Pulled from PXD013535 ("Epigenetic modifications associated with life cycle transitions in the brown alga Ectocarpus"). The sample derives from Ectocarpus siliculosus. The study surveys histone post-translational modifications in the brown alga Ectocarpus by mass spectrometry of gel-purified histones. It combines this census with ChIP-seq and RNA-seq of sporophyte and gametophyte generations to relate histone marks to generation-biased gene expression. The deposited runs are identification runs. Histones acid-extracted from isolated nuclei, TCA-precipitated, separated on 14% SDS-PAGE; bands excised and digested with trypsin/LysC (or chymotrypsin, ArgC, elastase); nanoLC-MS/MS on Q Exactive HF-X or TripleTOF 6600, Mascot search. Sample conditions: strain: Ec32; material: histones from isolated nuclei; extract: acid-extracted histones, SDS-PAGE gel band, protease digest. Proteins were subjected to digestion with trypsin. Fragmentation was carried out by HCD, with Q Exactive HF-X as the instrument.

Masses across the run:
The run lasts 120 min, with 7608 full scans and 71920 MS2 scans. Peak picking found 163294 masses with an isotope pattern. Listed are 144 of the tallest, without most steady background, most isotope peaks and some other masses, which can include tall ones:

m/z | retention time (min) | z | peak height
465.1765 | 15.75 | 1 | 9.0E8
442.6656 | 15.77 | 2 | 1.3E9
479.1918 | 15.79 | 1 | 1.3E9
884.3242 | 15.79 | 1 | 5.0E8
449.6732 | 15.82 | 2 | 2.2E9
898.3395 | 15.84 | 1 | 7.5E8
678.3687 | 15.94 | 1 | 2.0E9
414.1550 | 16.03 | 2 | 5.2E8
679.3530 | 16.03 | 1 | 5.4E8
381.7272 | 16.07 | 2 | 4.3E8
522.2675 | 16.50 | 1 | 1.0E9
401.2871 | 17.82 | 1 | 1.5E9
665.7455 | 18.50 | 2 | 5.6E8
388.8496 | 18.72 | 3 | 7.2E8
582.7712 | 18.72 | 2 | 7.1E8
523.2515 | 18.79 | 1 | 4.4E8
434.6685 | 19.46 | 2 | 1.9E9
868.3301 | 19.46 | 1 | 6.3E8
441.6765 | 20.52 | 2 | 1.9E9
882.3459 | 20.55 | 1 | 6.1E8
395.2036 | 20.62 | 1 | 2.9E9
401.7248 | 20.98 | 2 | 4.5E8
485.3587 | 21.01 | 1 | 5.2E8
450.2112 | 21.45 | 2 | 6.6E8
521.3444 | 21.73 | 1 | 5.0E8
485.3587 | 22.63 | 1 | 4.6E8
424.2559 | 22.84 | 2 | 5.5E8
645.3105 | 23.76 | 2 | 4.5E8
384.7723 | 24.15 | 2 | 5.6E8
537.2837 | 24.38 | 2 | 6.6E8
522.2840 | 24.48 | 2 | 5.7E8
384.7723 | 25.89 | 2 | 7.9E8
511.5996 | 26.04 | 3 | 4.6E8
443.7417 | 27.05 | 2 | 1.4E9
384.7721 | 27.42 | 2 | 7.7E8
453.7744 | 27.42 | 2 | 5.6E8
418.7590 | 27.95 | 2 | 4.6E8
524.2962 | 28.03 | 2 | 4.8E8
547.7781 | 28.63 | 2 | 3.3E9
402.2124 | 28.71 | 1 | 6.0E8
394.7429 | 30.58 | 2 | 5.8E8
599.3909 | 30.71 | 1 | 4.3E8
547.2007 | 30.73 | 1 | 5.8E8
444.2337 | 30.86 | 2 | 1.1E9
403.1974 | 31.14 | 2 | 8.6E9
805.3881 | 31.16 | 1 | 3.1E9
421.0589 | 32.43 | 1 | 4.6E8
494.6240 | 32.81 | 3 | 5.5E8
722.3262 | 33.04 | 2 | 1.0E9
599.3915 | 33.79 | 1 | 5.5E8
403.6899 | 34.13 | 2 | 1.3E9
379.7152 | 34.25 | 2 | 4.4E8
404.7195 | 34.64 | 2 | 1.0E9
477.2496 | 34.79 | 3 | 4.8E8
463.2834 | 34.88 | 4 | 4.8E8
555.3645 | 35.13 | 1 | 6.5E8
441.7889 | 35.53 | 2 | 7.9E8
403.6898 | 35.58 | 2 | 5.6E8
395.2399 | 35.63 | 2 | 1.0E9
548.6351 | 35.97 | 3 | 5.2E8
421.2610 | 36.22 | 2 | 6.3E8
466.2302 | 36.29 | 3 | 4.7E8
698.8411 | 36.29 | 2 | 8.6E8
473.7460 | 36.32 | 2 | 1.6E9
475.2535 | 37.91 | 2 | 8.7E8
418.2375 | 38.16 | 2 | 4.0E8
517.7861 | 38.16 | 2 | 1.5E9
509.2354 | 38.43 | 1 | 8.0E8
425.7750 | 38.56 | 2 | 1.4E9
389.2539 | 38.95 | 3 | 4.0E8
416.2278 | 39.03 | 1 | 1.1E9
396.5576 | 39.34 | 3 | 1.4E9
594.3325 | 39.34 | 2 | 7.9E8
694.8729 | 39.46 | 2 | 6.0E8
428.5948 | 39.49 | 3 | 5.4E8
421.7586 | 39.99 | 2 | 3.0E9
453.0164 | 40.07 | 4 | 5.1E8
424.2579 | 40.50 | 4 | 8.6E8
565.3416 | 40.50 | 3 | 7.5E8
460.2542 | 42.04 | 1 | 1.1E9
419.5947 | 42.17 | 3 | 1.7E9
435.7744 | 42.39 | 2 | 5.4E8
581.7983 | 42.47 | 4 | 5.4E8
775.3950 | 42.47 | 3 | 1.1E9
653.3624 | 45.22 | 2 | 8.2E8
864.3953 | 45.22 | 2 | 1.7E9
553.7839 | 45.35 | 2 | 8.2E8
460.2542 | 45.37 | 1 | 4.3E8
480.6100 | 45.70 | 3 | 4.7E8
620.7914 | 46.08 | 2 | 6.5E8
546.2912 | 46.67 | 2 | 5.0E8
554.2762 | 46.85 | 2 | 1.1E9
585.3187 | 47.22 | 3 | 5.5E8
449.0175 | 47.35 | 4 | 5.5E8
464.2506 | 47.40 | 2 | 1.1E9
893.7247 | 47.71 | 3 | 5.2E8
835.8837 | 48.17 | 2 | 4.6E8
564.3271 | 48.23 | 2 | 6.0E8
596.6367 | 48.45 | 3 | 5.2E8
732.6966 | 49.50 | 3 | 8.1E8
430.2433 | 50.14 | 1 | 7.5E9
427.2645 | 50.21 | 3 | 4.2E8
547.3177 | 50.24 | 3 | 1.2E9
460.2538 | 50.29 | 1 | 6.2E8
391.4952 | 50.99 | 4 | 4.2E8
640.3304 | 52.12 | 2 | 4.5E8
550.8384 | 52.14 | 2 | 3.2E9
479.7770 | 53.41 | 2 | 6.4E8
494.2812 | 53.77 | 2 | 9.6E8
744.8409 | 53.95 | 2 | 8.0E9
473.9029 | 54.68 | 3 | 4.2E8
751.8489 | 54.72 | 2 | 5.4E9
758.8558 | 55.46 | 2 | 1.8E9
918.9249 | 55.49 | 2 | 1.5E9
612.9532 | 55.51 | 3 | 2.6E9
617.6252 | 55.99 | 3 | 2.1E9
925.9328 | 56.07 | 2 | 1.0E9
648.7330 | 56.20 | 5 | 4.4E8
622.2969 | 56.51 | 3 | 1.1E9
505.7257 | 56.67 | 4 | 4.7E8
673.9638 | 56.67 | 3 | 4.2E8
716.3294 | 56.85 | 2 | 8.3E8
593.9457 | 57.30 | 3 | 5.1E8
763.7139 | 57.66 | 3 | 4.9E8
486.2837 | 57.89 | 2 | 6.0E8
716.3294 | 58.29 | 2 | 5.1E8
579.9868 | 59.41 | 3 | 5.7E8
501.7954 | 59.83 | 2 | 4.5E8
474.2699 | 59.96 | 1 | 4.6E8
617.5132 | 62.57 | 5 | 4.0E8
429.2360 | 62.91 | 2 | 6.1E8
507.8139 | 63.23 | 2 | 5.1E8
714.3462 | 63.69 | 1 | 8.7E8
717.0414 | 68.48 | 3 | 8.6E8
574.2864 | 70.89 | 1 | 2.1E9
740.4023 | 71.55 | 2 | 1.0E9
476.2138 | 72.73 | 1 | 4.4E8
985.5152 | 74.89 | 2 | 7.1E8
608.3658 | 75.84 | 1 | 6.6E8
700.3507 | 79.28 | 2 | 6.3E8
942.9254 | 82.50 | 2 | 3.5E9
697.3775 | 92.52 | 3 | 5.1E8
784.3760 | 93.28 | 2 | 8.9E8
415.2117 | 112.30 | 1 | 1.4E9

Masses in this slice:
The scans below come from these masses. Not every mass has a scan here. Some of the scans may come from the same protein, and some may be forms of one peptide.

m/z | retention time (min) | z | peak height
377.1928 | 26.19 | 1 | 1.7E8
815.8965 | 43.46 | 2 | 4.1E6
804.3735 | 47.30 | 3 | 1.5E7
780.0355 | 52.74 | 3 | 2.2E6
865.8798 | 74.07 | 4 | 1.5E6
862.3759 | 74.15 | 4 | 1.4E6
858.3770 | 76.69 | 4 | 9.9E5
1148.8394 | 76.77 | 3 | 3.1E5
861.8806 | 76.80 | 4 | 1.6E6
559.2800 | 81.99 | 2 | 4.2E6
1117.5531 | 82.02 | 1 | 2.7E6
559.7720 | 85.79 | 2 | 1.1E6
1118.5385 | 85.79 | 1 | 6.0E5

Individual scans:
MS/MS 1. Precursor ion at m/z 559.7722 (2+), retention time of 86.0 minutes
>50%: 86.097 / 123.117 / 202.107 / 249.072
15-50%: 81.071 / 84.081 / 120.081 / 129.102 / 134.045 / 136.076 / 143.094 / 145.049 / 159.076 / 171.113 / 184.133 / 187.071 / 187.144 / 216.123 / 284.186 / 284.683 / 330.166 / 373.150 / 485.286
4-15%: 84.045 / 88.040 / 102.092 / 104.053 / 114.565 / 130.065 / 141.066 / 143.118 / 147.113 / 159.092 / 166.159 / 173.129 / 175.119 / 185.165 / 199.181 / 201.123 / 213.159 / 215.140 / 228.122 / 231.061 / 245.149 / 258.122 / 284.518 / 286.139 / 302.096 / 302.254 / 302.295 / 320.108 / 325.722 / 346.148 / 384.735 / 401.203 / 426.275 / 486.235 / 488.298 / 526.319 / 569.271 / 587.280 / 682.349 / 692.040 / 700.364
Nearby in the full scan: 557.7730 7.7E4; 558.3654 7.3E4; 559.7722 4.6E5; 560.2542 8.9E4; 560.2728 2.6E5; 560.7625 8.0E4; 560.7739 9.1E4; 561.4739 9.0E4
Explained peaks: 134.045: y1 +N[Deamidated] | 249.072: y2 +D | 320.108: y3 +A | 215.140: b2 +TL | 330.166: b3 +D | 401.203: b4 +A | 587.280: b5 +W | 700.364: b6 +I | 231.061: y2-18 | 302.096: y3-18 | 569.271: b5-18 | 682.349: b6-18 | 187.144: a2 | 286.139: int(VAD) | 373.150: int(DAW) | 486.235: int(LDAW) | 86.097: imm. L/I | 88.040: imm. D | 159.092: imm. W
Rank 1: TLDAWIVADN[Deamidated]
Match confidence: 99%
Source protein: nucleoside-diphosphate kinase (Esi_0101_0041, D7FGR6)

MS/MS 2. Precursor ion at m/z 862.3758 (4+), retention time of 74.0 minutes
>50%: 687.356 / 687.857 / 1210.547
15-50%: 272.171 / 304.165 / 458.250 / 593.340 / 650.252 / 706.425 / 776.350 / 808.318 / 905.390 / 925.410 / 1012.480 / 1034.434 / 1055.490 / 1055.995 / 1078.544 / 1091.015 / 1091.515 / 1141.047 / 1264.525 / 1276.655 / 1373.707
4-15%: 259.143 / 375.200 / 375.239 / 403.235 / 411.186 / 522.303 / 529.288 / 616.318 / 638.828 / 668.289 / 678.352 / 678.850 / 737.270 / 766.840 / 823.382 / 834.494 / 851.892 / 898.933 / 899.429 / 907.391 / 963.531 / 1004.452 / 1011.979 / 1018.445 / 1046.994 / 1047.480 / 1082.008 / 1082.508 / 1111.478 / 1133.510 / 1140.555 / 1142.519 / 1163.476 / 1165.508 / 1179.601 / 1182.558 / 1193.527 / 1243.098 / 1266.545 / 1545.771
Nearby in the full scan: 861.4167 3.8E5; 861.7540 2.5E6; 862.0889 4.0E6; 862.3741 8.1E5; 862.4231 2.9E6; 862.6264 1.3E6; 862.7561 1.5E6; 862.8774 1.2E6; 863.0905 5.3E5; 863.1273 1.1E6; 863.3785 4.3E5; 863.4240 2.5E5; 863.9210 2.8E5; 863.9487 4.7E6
Explained peaks: 272.171: y2 +PR | 458.250: y3 +W | 529.288: y4 +A | 616.318: y5 +S | 776.350: y6 +C[Carbamidomethyl] | 905.390: y7 +E | 1034.434: y8 +E | 1163.476: y9 +E | 1264.525: y10 +T | 1111.478: y29^3+ | 766.840: b15^2+ | 823.382: b16^2+ +I | 851.892: b17^2+ +G | 925.410: b18^2+ +M[Oxidation] | 1018.445: b19^2+ +W | 1133.510: b21-18^2+
Rank 1: NLIHGSDGGESAQHEIGM[Oxidation]WFTEEEC[Carbamidomethyl]SAWPR
Match confidence: 99%
Source protein: nucleoside-diphosphate kinase (Esi_0101_0041, D7FGR6)
Likely also present: VGFVASPEHDGNPPTDEQLASFLR (3+, m/z 861.75): 304.165: b3 | 403.235: b4 | 522.303: y4 | 593.340: y5 | 706.425: y6 | 1078.544: y9 | 1179.601: y10 | 1210.547: b12 | 1276.655: y11 | 1373.707: y12

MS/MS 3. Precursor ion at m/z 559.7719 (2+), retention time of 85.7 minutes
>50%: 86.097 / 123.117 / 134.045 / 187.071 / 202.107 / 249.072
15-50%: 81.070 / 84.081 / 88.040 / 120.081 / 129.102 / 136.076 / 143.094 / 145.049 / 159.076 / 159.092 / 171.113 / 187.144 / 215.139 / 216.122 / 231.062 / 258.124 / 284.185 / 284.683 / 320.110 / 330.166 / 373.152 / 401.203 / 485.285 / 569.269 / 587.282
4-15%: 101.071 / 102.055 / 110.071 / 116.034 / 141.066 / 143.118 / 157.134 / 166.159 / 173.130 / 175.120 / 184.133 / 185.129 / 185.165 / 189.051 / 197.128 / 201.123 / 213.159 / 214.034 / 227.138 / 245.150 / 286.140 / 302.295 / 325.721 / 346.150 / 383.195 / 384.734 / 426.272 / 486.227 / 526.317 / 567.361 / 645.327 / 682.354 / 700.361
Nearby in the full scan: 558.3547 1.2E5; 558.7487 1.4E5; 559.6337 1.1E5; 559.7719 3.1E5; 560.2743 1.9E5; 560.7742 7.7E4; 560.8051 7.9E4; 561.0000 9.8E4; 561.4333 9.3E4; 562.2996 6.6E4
Same precursor as scan 1 and at about the same time. The peaks in common include that scan's b2, b3, b4, b5, b6, y1, y2 and y3.
Explained peaks: 134.045: y1 +N[Deamidated] | 249.072: y2 +D | 320.110: y3 +A | 215.139: b2 +TL | 330.166: b3 +D | 401.203: b4 +A | 587.282: b5 +W | 700.361: b6 +I | 116.034: y1-18 | 231.062: y2-18 | 197.128: b2-18 | 383.195: b4-18 | 569.269: b5-18 | 682.354: b6-18 | 187.144: a2 | 286.140: int(VAD) | 373.152: int(DAW) | 86.097: imm. L/I | 88.040: imm. D | 159.092: imm. W
Rank 1: TLDAWIVADN[Deamidated]
Match confidence: 99%
Source protein: nucleoside-diphosphate kinase (Esi_0101_0041, D7FGR6)

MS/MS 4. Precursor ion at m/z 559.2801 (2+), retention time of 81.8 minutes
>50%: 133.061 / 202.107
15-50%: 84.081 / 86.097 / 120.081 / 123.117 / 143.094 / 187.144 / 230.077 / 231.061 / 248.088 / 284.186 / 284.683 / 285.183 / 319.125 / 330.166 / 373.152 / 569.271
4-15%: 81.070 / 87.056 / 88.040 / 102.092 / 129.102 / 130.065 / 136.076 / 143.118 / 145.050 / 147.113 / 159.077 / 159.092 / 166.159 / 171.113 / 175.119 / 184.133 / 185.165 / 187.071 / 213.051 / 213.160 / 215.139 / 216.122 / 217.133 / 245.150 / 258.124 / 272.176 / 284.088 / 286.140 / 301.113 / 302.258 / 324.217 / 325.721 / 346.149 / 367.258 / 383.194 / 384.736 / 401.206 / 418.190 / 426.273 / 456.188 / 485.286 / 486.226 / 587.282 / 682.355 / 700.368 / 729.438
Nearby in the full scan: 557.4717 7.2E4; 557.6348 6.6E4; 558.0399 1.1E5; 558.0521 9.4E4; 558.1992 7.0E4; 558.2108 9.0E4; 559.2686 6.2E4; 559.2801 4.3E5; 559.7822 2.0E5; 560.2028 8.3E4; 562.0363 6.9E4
Compared with scan 3, this peptide measures about 0.98 Da lighter. Shared peaks include that scan's b2, b3, b4, b5 and b6. Shifted by that mass: that scan's y1 to 133.061, y2 to 248.088, y3 to 319.125.
Explained peaks: 133.061: y1 +N | 248.088: y2 +D | 319.125: y3 +A | 418.190: y4 +V | 215.139: b2 +TL | 330.166: b3 +D | 401.206: b4 +A | 587.282: b5 +W | 700.368: b6 +I | 230.077: y2-18 | 231.061: y2-17 | 301.113: y3-18 | 383.194: b4-18 | 569.271: b5-18 | 682.355: b6-18 | 187.144: a2 | 143.118: int(VA-28) | 159.077: int(DA-28) | 171.113: int(VA) | 185.165: int(IV-28) | 187.071: int(DA) | 213.160: int(IV) | 258.124: int(AW) | 286.140: int(VAD) | 373.152: int(DAW) | 86.097: imm. L/I | 87.056: imm. N | 88.040: imm. D | 159.092: imm. W
Rank 1: TLDAWIVADN
Match confidence: 99%
Source protein: nucleoside-diphosphate kinase (Esi_0101_0041, D7FGR6)

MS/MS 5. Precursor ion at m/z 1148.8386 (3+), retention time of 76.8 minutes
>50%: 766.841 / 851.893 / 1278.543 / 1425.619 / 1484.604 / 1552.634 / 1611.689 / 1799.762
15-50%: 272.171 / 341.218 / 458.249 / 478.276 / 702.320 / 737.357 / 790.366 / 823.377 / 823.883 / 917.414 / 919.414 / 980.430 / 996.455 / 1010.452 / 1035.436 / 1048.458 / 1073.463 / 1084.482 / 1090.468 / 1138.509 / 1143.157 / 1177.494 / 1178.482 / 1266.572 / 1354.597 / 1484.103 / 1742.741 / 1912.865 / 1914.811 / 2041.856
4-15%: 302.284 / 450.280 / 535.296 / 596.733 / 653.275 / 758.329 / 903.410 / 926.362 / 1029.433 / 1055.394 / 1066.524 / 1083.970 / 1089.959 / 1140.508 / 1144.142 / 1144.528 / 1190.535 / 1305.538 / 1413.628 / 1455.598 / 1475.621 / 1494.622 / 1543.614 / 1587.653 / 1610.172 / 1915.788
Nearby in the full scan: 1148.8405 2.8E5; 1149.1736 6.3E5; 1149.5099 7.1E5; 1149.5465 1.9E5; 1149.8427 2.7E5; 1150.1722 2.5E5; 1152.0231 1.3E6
Compared with scan 2, the neutral mass is about 1.98 Da lighter. Shared peaks include that scan's b15^2+, b16^2+ and b17^2+.
Explained peaks: 790.366: y6 | 919.414: y7 +E | 1048.458: y8 +E | 1177.494: y9 +E | 1278.543: y10 +T | 1425.619: y11 +F | 1611.689: y12 +W | 1742.741: y13 +M | 1799.762: y14 +G | 1912.865: y15 +I | 2041.856: y16 +E | 1089.959: y17^2+ +H | 1354.597: y23^2+ | 1455.598: y25^2+ +SD | 1484.103: y26^2+ +G | 1552.634: y27^2+ +H | 1035.436: y27^3+ | 341.218: b3 +NLI | 478.276: b4 +H | 535.296: b5 +G | 737.357: b7 +SD | 980.430: b10 +GGE | 1138.509: b12 +SA | 1266.572: b13 +Q | 702.320: b14^2+ +H | 766.841: b15^2+ +E | 823.377: b16^2+ +I | 851.893: b17^2+ +G | 917.414: b18^2+ +M | 1010.452: b19^2+ +W | 1083.970: b20^2+ +F | 1475.621: y26-17^2+ | 1543.614: y27-18^2+ | 758.329: b15-17^2+ | 1190.535: b22-17^2+ | 450.280: a4 | 1143.157: parent-17^3+ | 823.883: b16^2+ iso1 | 1090.468: y17^2+ iso1 | 1484.604: y26^2+ iso1
Rank 1: NLIHGSDGGESAQHEIGMWFTEEEC[Carbamidomethyl]SAWPR[Methyl]
Match confidence: 85%
Other possibilities: NLIHGSDGGESAQHEIGMWFTEEE[Methyl]C[Carbamidomethyl]SAWPR [10%]
Source protein: nucleoside-diphosphate kinase (Esi_0101_0041, D7FGR6)

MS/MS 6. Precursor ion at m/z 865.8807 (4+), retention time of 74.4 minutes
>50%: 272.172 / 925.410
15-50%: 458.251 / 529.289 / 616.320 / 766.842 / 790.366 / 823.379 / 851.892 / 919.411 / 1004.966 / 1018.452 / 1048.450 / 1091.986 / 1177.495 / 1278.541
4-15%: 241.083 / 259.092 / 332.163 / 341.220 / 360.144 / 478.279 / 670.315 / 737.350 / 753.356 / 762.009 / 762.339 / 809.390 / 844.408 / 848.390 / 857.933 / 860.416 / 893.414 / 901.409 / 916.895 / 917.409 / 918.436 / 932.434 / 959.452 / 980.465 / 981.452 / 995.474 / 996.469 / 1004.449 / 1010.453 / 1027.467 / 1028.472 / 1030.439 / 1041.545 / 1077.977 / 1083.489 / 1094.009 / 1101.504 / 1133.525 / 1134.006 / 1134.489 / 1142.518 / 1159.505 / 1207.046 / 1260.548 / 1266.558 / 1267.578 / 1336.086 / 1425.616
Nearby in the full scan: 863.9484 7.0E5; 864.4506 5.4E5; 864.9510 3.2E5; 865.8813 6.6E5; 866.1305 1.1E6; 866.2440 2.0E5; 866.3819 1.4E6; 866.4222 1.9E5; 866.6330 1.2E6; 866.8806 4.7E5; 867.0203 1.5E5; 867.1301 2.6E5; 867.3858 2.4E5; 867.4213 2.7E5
Relative to scan 2, the neutral mass is about 14.02 Da heavier. The peaks in common include scan 2's b16^2+, b17^2+, b18^2+, b19^2+, y2, y3, y4 and y5. Shifted by that mass: scan 2's y7 to 919.411, y8 to 1048.450, y9 to 1177.495, y10 to 1278.541.
Explained peaks: 272.172: y2 +PR | 458.251: y3 +W | 529.289: y4 +A | 616.320: y5 +S | 919.411: y7 +E[Methyl]C[Carbamidomethyl] | 1048.450: y8 +E | 1177.495: y9 +E | 1278.541: y10 +T | 1425.616: y11 +F | 341.220: b3 +NLI | 478.279: b4 +H | 766.842: b15^2+ | 823.379: b16^2+ +I | 851.892: b17^2+ +G | 925.410: b18^2+ +M[Oxidation] | 1018.452: b19^2+ +W | 1091.986: b20^2+ +F | 1142.518: b21^2+ +T | 762.009: b21^3+ | 1030.439: y8-18 | 916.895: b18-17^2+ | 1134.006: b21-17^2+ | 241.083: int(EE-18) | 259.092: int(EE) | 762.339: b21^3+ iso1
Rank 1: NLIHGSDGGESAQHEIGM[Oxidation]WFTEEE[Methyl]C[Carbamidomethyl]SAWPR
Match confidence: 98%
Source protein: nucleoside-diphosphate kinase (Esi_0101_0041, D7FGR6)

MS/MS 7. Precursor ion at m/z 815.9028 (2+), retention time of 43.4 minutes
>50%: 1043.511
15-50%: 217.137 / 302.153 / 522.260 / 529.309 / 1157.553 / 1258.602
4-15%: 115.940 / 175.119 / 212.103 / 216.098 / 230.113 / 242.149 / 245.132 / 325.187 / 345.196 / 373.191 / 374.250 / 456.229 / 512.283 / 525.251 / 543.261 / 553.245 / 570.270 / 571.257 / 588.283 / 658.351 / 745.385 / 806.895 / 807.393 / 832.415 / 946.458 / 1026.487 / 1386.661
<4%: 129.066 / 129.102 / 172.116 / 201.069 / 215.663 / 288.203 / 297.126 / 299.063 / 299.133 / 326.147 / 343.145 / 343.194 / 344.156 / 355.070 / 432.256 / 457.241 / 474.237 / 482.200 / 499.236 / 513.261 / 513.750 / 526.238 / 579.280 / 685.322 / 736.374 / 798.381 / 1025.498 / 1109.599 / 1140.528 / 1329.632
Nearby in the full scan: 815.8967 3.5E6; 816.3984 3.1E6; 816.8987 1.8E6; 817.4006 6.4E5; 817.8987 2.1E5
Explained peaks: 175.119: y1 +R | 288.203: y2 +L | 432.256: y4 +GS | 529.309: y5 +P | 658.351: y6 +E | 745.385: y7 +S | 832.415: y8 +S | 946.458: y9 +N | 1043.511: y10 +P | 522.260: y10^2+ | 1157.553: y11 +N | 579.280: y11^2+ | 1258.602: y12 +T | 1329.632: y13 +A | 1386.661: y14 +G | 245.132: b2 +ML | 302.153: b3 +G | 373.191: b4 +A | 474.237: b5 +T | 588.283: b6 +N | 512.283: y5-17 | 1025.498: y10-18 | 1026.487: y10-17 | 513.750: y10-17^2+ | 1140.528: y11-17 | 456.229: b5-18 | 570.270: b6-18 | 571.257: b6-17 | 217.137: a2 | 345.196: a4 | 806.895: parent-18^2+ | 129.066: int(GA) | 212.103: int(NP) | 216.098: int(TN) | 230.113: int(GAT) | 242.149: int(LGA) | 299.133: int(PNS) | 326.147: int(NPN) | 344.156: int(GATN) | 807.393: parent-18^2+ iso1
Rank 1: MLGATNPNSSEPGSLR
Match confidence: 90%
Source protein: nucleoside-diphosphate kinase (Esi_0101_0041, D7FGR6)

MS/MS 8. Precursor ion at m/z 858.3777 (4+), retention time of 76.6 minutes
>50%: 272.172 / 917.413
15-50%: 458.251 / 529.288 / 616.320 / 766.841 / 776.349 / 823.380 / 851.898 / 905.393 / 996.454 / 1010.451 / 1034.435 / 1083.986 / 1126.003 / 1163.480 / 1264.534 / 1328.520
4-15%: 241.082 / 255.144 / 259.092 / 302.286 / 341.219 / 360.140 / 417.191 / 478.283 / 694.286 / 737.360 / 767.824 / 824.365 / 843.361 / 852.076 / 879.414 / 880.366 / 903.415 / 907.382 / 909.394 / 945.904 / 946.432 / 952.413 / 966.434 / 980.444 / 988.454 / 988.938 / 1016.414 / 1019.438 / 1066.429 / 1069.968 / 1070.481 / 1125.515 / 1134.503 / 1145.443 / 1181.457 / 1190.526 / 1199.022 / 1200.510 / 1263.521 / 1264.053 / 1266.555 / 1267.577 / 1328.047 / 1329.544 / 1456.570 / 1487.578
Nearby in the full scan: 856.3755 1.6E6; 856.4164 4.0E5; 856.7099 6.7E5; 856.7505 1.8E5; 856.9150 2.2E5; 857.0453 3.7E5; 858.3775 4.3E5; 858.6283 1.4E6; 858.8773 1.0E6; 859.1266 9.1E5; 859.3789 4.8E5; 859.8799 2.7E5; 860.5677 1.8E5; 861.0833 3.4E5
Against scan 5, this peptide measures about 14.01 Da lighter. Recurring here: scan 5's b7, b10, b15^2+, b16^2+, b17^2+, b18^2+, b19^2+ and b20^2+. Moved by the same mass: that scan's y6 to 776.349, y7 to 905.393, y8 to 1034.435, y9 to 1163.480, y10 to 1264.534.
Explained peaks: 272.172: y2 +PR | 458.251: y3 +W | 529.288: y4 +A | 616.320: y5 +S | 776.349: y6 +C[Carbamidomethyl] | 905.393: y7 +E | 1034.435: y8 +E | 1163.480: y9 +E | 1264.534: y10 +T | 341.219: b3 +NLI | 737.360: b7 | 980.444: b10 +GGE | 766.841: b15^2+ | 823.380: b16^2+ +I | 851.898: b17^2+ +G | 917.413: b18^2+ +M | 1010.451: b19^2+ +W | 1083.986: b20^2+ +F | 1134.503: b21^2+ +T | 1199.022: b22^2+ +E | 255.144: y2-17 | 1125.515: b21-18^2+ | 1126.003: b21-17^2+ | 1190.526: b22-17^2+ | 241.082: int(EE-18) | 259.092: int(EE) | 360.140: int(TEE)
Rank 1: NLIHGSDGGESAQHEIGMWFTEEEC[Carbamidomethyl]SAWPR
Match confidence: 99%
Source protein: nucleoside-diphosphate kinase (Esi_0101_0041, D7FGR6)

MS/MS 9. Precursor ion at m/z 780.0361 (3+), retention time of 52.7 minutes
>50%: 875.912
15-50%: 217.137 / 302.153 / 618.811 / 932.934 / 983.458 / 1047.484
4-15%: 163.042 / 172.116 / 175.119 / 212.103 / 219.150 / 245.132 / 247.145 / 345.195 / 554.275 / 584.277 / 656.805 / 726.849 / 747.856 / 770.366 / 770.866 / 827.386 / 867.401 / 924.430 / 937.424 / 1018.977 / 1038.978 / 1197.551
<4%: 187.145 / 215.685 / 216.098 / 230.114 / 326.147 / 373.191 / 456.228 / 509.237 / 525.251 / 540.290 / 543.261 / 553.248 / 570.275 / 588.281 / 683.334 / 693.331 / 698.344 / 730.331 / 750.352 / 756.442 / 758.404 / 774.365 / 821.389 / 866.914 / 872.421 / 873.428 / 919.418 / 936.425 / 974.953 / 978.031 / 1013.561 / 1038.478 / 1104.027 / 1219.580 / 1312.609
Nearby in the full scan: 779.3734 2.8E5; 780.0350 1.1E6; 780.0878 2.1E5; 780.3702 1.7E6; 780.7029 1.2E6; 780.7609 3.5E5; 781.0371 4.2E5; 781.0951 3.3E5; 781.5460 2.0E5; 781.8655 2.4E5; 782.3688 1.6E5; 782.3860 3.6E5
Against scan 7, the neutral mass is about 707.30 Da heavier. The peaks in common include that scan's b2, b3, b4, b6 and y1. Shifted by that mass, divided by the ion's charge: scan 7's y10^2+ to 875.912 (y16^2+ here), y11^2+ to 932.934 (y17^2+ here).
Explained peaks: 175.119: y1 +R | 554.275: y4 +YCI | 618.811: y11^2+ | 683.334: y12^2+ +E | 726.849: y13^2+ +S | 770.366: y14^2+ +S | 827.386: y15^2+ +N | 875.912: y16^2+ +P | 932.934: y17^2+ +N | 983.458: y18^2+ +T | 1018.977: y19^2+ +A | 1047.484: y20^2+ +G | 1104.027: y21^2+ +L | 245.132: b2 +ML | 302.153: b3 +G | 373.191: b4 +A | 588.281: b6 +TN | 326.147: y5-18^2+ | 1219.580: y11-17 | 866.914: y16-18^2+ | 867.401: y16-17^2+ | 974.953: y18-17^2+ | 1038.478: y20-18^2+ | 1038.978: y20-17^2+ | 456.228: b5-18 | 217.137: a2 | 345.195: a4 | 774.365: parent-17^3+ | 212.103: int(NP) | 216.098: int(TN) | 230.114: int(GAT) | 770.866: y14^2+ iso1
Rank 1: MLGATNPNSSEPGSLRGDYCIR
Match confidence: 99%
Source protein: nucleoside-diphosphate kinase (Esi_0101_0041, D7FGR6)

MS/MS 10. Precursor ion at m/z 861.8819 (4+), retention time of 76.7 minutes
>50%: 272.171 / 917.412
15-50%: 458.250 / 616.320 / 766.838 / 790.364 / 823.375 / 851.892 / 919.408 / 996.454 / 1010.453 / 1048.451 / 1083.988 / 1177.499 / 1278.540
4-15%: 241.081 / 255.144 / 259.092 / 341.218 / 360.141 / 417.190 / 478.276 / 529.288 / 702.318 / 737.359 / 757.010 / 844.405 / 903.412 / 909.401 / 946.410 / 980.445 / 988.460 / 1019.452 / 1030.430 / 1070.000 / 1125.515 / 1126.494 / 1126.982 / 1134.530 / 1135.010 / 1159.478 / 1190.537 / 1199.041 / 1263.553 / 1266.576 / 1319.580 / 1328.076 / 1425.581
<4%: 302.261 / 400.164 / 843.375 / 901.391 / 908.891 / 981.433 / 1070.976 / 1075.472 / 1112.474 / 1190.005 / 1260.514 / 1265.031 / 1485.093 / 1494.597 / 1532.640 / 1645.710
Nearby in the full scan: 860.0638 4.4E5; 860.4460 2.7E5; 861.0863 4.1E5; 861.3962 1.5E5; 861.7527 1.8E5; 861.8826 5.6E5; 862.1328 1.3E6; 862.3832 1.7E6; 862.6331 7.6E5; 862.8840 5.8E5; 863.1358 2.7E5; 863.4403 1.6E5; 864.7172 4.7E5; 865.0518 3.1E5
Same neutral mass as scan 5, at another charge and at about the same time. A modification may sit on another residue here, which would move the fragments between the two sites. Recurring here: that scan's b17^2+, b18^2+, b19^2+, b20^2+, y7, y8, y9 and y10.
Explained peaks: 272.171: y2 +PR | 458.250: y3 +W | 529.288: y4 +A | 616.320: y5 +S | 919.408: y7 +E[Methyl]C[Carbamidomethyl] | 1048.451: y8 +E | 1177.499: y9 +E | 1278.540: y10 +T | 341.218: b3 +NLI | 478.276: b4 +H | 737.359: b7 +GSD | 980.445: b10 +GGE | 1266.576: b13 +SAQ | 702.318: b14^2+ +H | 766.838: b15^2+ +E | 823.375: b16^2+ +I | 851.892: b17^2+ +G | 917.412: b18^2+ +M | 1010.453: b19^2+ +W | 1083.988: b20^2+ +F | 1199.041: b22^2+ +TE | 1263.553: b23^2+ +E | 255.144: y2-17 | 901.391: y7-18 | 1159.478: y9-18 | 843.375: b17-17^2+ | 908.891: b18-17^2+ | 1075.472: b20-17^2+ | 241.081: int(EE-18) | 259.092: int(EE) | 360.141: int(TEE)
Rank 1: NLIHGSDGGESAQHEIGMWFTEEE[Methyl]C[Carbamidomethyl]SAWPR
Match confidence: 99%
Source protein: nucleoside-diphosphate kinase (Esi_0101_0041, D7FGR6)

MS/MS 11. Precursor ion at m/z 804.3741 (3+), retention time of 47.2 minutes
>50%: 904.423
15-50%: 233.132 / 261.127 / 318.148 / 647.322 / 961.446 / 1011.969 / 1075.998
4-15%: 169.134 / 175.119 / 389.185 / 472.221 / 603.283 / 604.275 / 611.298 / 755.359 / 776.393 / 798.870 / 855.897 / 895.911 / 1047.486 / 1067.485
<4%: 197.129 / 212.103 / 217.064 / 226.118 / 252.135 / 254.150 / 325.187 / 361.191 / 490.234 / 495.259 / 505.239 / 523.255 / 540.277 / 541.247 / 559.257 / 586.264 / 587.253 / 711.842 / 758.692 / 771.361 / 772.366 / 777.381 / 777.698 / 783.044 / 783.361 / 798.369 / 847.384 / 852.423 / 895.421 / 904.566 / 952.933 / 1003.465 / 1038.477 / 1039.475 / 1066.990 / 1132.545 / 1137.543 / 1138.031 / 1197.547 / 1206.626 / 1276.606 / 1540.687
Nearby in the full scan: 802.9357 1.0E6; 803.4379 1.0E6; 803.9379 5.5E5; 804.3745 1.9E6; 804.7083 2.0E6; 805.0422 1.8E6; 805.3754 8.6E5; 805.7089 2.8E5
Explained peaks: 175.119: y1 +R | 611.298: y4 +YC[Carbamidomethyl]I | 647.322: y11^2+ | 711.842: y12^2+ +E | 755.359: y13^2+ +S | 798.870: y14^2+ +S | 855.897: y15^2+ +N | 904.423: y16^2+ +P | 961.446: y17^2+ +N | 1011.969: y18^2+ +T | 1047.486: y19^2+ +A | 1075.998: y20^2+ +G | 1132.545: y21^2+ +L | 261.127: b2 +M[Oxidation]L | 318.148: b3 +G | 389.185: b4 +A | 490.234: b5 +T | 604.275: b6 +N | 1276.606: y11-17 | 847.384: y15-17^2+ | 895.421: y16-18^2+ | 895.911: y16-17^2+ | 952.933: y17-17^2+ | 1038.477: y19-18^2+ | 1066.990: y20-18^2+ | 1067.485: y20-17^2+ | 197.129: b2-64 | 254.150: b3-64 | 325.187: b4-64 | 472.221: b5-18 | 540.277: b6-64 | 586.264: b6-18 | 587.253: b6-17 | 233.132: a2 | 361.191: a4 | 783.044: parent-64^3+ | 798.369: parent-18^3+ | 212.103: int(NP)
Rank 1: M[Oxidation]LGATNPNSSEPGSLRGDYC[Carbamidomethyl]IR
Match confidence: 99%
Source protein: nucleoside-diphosphate kinase (Esi_0101_0041, D7FGR6)

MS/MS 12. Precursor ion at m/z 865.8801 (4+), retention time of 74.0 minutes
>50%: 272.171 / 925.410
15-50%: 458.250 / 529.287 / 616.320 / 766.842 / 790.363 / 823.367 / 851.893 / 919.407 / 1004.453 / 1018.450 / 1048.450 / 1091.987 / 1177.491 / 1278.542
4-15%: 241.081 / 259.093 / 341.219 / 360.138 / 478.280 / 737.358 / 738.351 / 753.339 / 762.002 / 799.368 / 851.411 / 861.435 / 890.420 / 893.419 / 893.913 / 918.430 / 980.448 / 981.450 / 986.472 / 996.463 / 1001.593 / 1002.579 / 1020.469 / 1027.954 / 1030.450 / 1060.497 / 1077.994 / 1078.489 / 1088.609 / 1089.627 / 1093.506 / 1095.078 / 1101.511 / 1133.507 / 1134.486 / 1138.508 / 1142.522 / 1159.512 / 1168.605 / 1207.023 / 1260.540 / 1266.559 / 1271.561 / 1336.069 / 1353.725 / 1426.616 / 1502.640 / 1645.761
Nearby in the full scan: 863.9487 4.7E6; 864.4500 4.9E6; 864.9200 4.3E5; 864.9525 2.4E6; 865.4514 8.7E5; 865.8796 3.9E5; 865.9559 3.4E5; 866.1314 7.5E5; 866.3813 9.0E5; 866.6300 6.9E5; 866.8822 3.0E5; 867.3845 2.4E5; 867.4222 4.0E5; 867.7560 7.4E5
The same precursor as scan 6 and at about the same time. The peaks in common include that scan's y2, y3, y4, y5, y7, y8, y9 and y10.
Explained peaks: 272.171: y2 +PR | 458.250: y3 +W | 529.287: y4 +A | 616.320: y5 +S | 919.407: y7 +E[Methyl]C[Carbamidomethyl] | 1048.450: y8 +E | 1177.491: y9 +E | 1278.542: y10 +T | 341.219: b3 +NLI | 478.280: b4 +H | 737.358: b7 +GSD | 851.411: b9 +GG | 980.448: b10 +E | 1138.508: b12 +SA | 1266.559: b13 +Q | 766.842: b15^2+ +HE | 1645.761: b16 +I | 823.367: b16^2+ | 851.893: b17^2+ +G | 925.410: b18^2+ +M[Oxidation] | 1018.450: b19^2+ +W | 1091.987: b20^2+ +F | 1142.522: b21^2+ +T | 762.002: b21^3+ | 1207.023: b22^2+ +E | 1271.561: b23^2+ +E | 1030.450: y8-18 | 1260.540: y10-18 | 1133.507: b21-18^2+ | 241.081: int(EE-18) | 259.093: int(EE) | 360.138: int(TEE)
Rank 1: NLIHGSDGGESAQHEIGM[Oxidation]WFTEEE[Methyl]C[Carbamidomethyl]SAWPR
Match confidence: 98%
Source protein: nucleoside-diphosphate kinase (Esi_0101_0041, D7FGR6)

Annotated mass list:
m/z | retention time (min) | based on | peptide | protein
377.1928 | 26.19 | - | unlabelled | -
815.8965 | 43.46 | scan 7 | MLGATNPNSSEPGSLR | nucleoside-diphosphate kinase (D7FGR6)
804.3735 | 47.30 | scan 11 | M[Oxidation]LGATNPNSSEPGSLRGDYC[Carbamidomethyl]IR | nucleoside-diphosphate kinase (D7FGR6)
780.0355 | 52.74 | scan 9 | MLGATNPNSSEPGSLRGDYCIR | nucleoside-diphosphate kinase (D7FGR6)
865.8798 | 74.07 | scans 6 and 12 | NLIHGSDGGESAQHEIGM[Oxidation]WFTEEE[Methyl]C[Carbamidomethyl]SAWPR | nucleoside-diphosphate kinase (D7FGR6)
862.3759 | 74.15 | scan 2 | NLIHGSDGGESAQHEIGM[Oxidation]WFTEEEC[Carbamidomethyl]SAWPR | nucleoside-diphosphate kinase (D7FGR6)
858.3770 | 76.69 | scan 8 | NLIHGSDGGESAQHEIGMWFTEEEC[Carbamidomethyl]SAWPR | nucleoside-diphosphate kinase (D7FGR6)
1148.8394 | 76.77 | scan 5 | NLIHGSDGGESAQHEIGMWFTEEEC[Carbamidomethyl]SAWPR[Methyl] (site uncertain) | nucleoside-diphosphate kinase (D7FGR6)
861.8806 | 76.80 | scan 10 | NLIHGSDGGESAQHEIGMWFTEEE[Methyl]C[Carbamidomethyl]SAWPR | nucleoside-diphosphate kinase (D7FGR6)
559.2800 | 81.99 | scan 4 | TLDAWIVADN | nucleoside-diphosphate kinase (D7FGR6)
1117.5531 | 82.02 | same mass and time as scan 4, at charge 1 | TLDAWIVADN | nucleoside-diphosphate kinase (D7FGR6)
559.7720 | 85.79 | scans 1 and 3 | TLDAWIVADN[Deamidated] | nucleoside-diphosphate kinase (D7FGR6)
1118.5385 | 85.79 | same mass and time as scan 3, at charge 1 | TLDAWIVADN[Deamidated] | nucleoside-diphosphate kinase (D7FGR6)

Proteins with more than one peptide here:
- Scans 1, 2, 3, 4, 5, 6, 7, 8, 9, 10, 11 and 12: 4 peptides of nucleoside-diphosphate kinase (Esi_0101_0041, D7FGR6). These scans cover residues 173-194 and 198-237 of its 237 residues.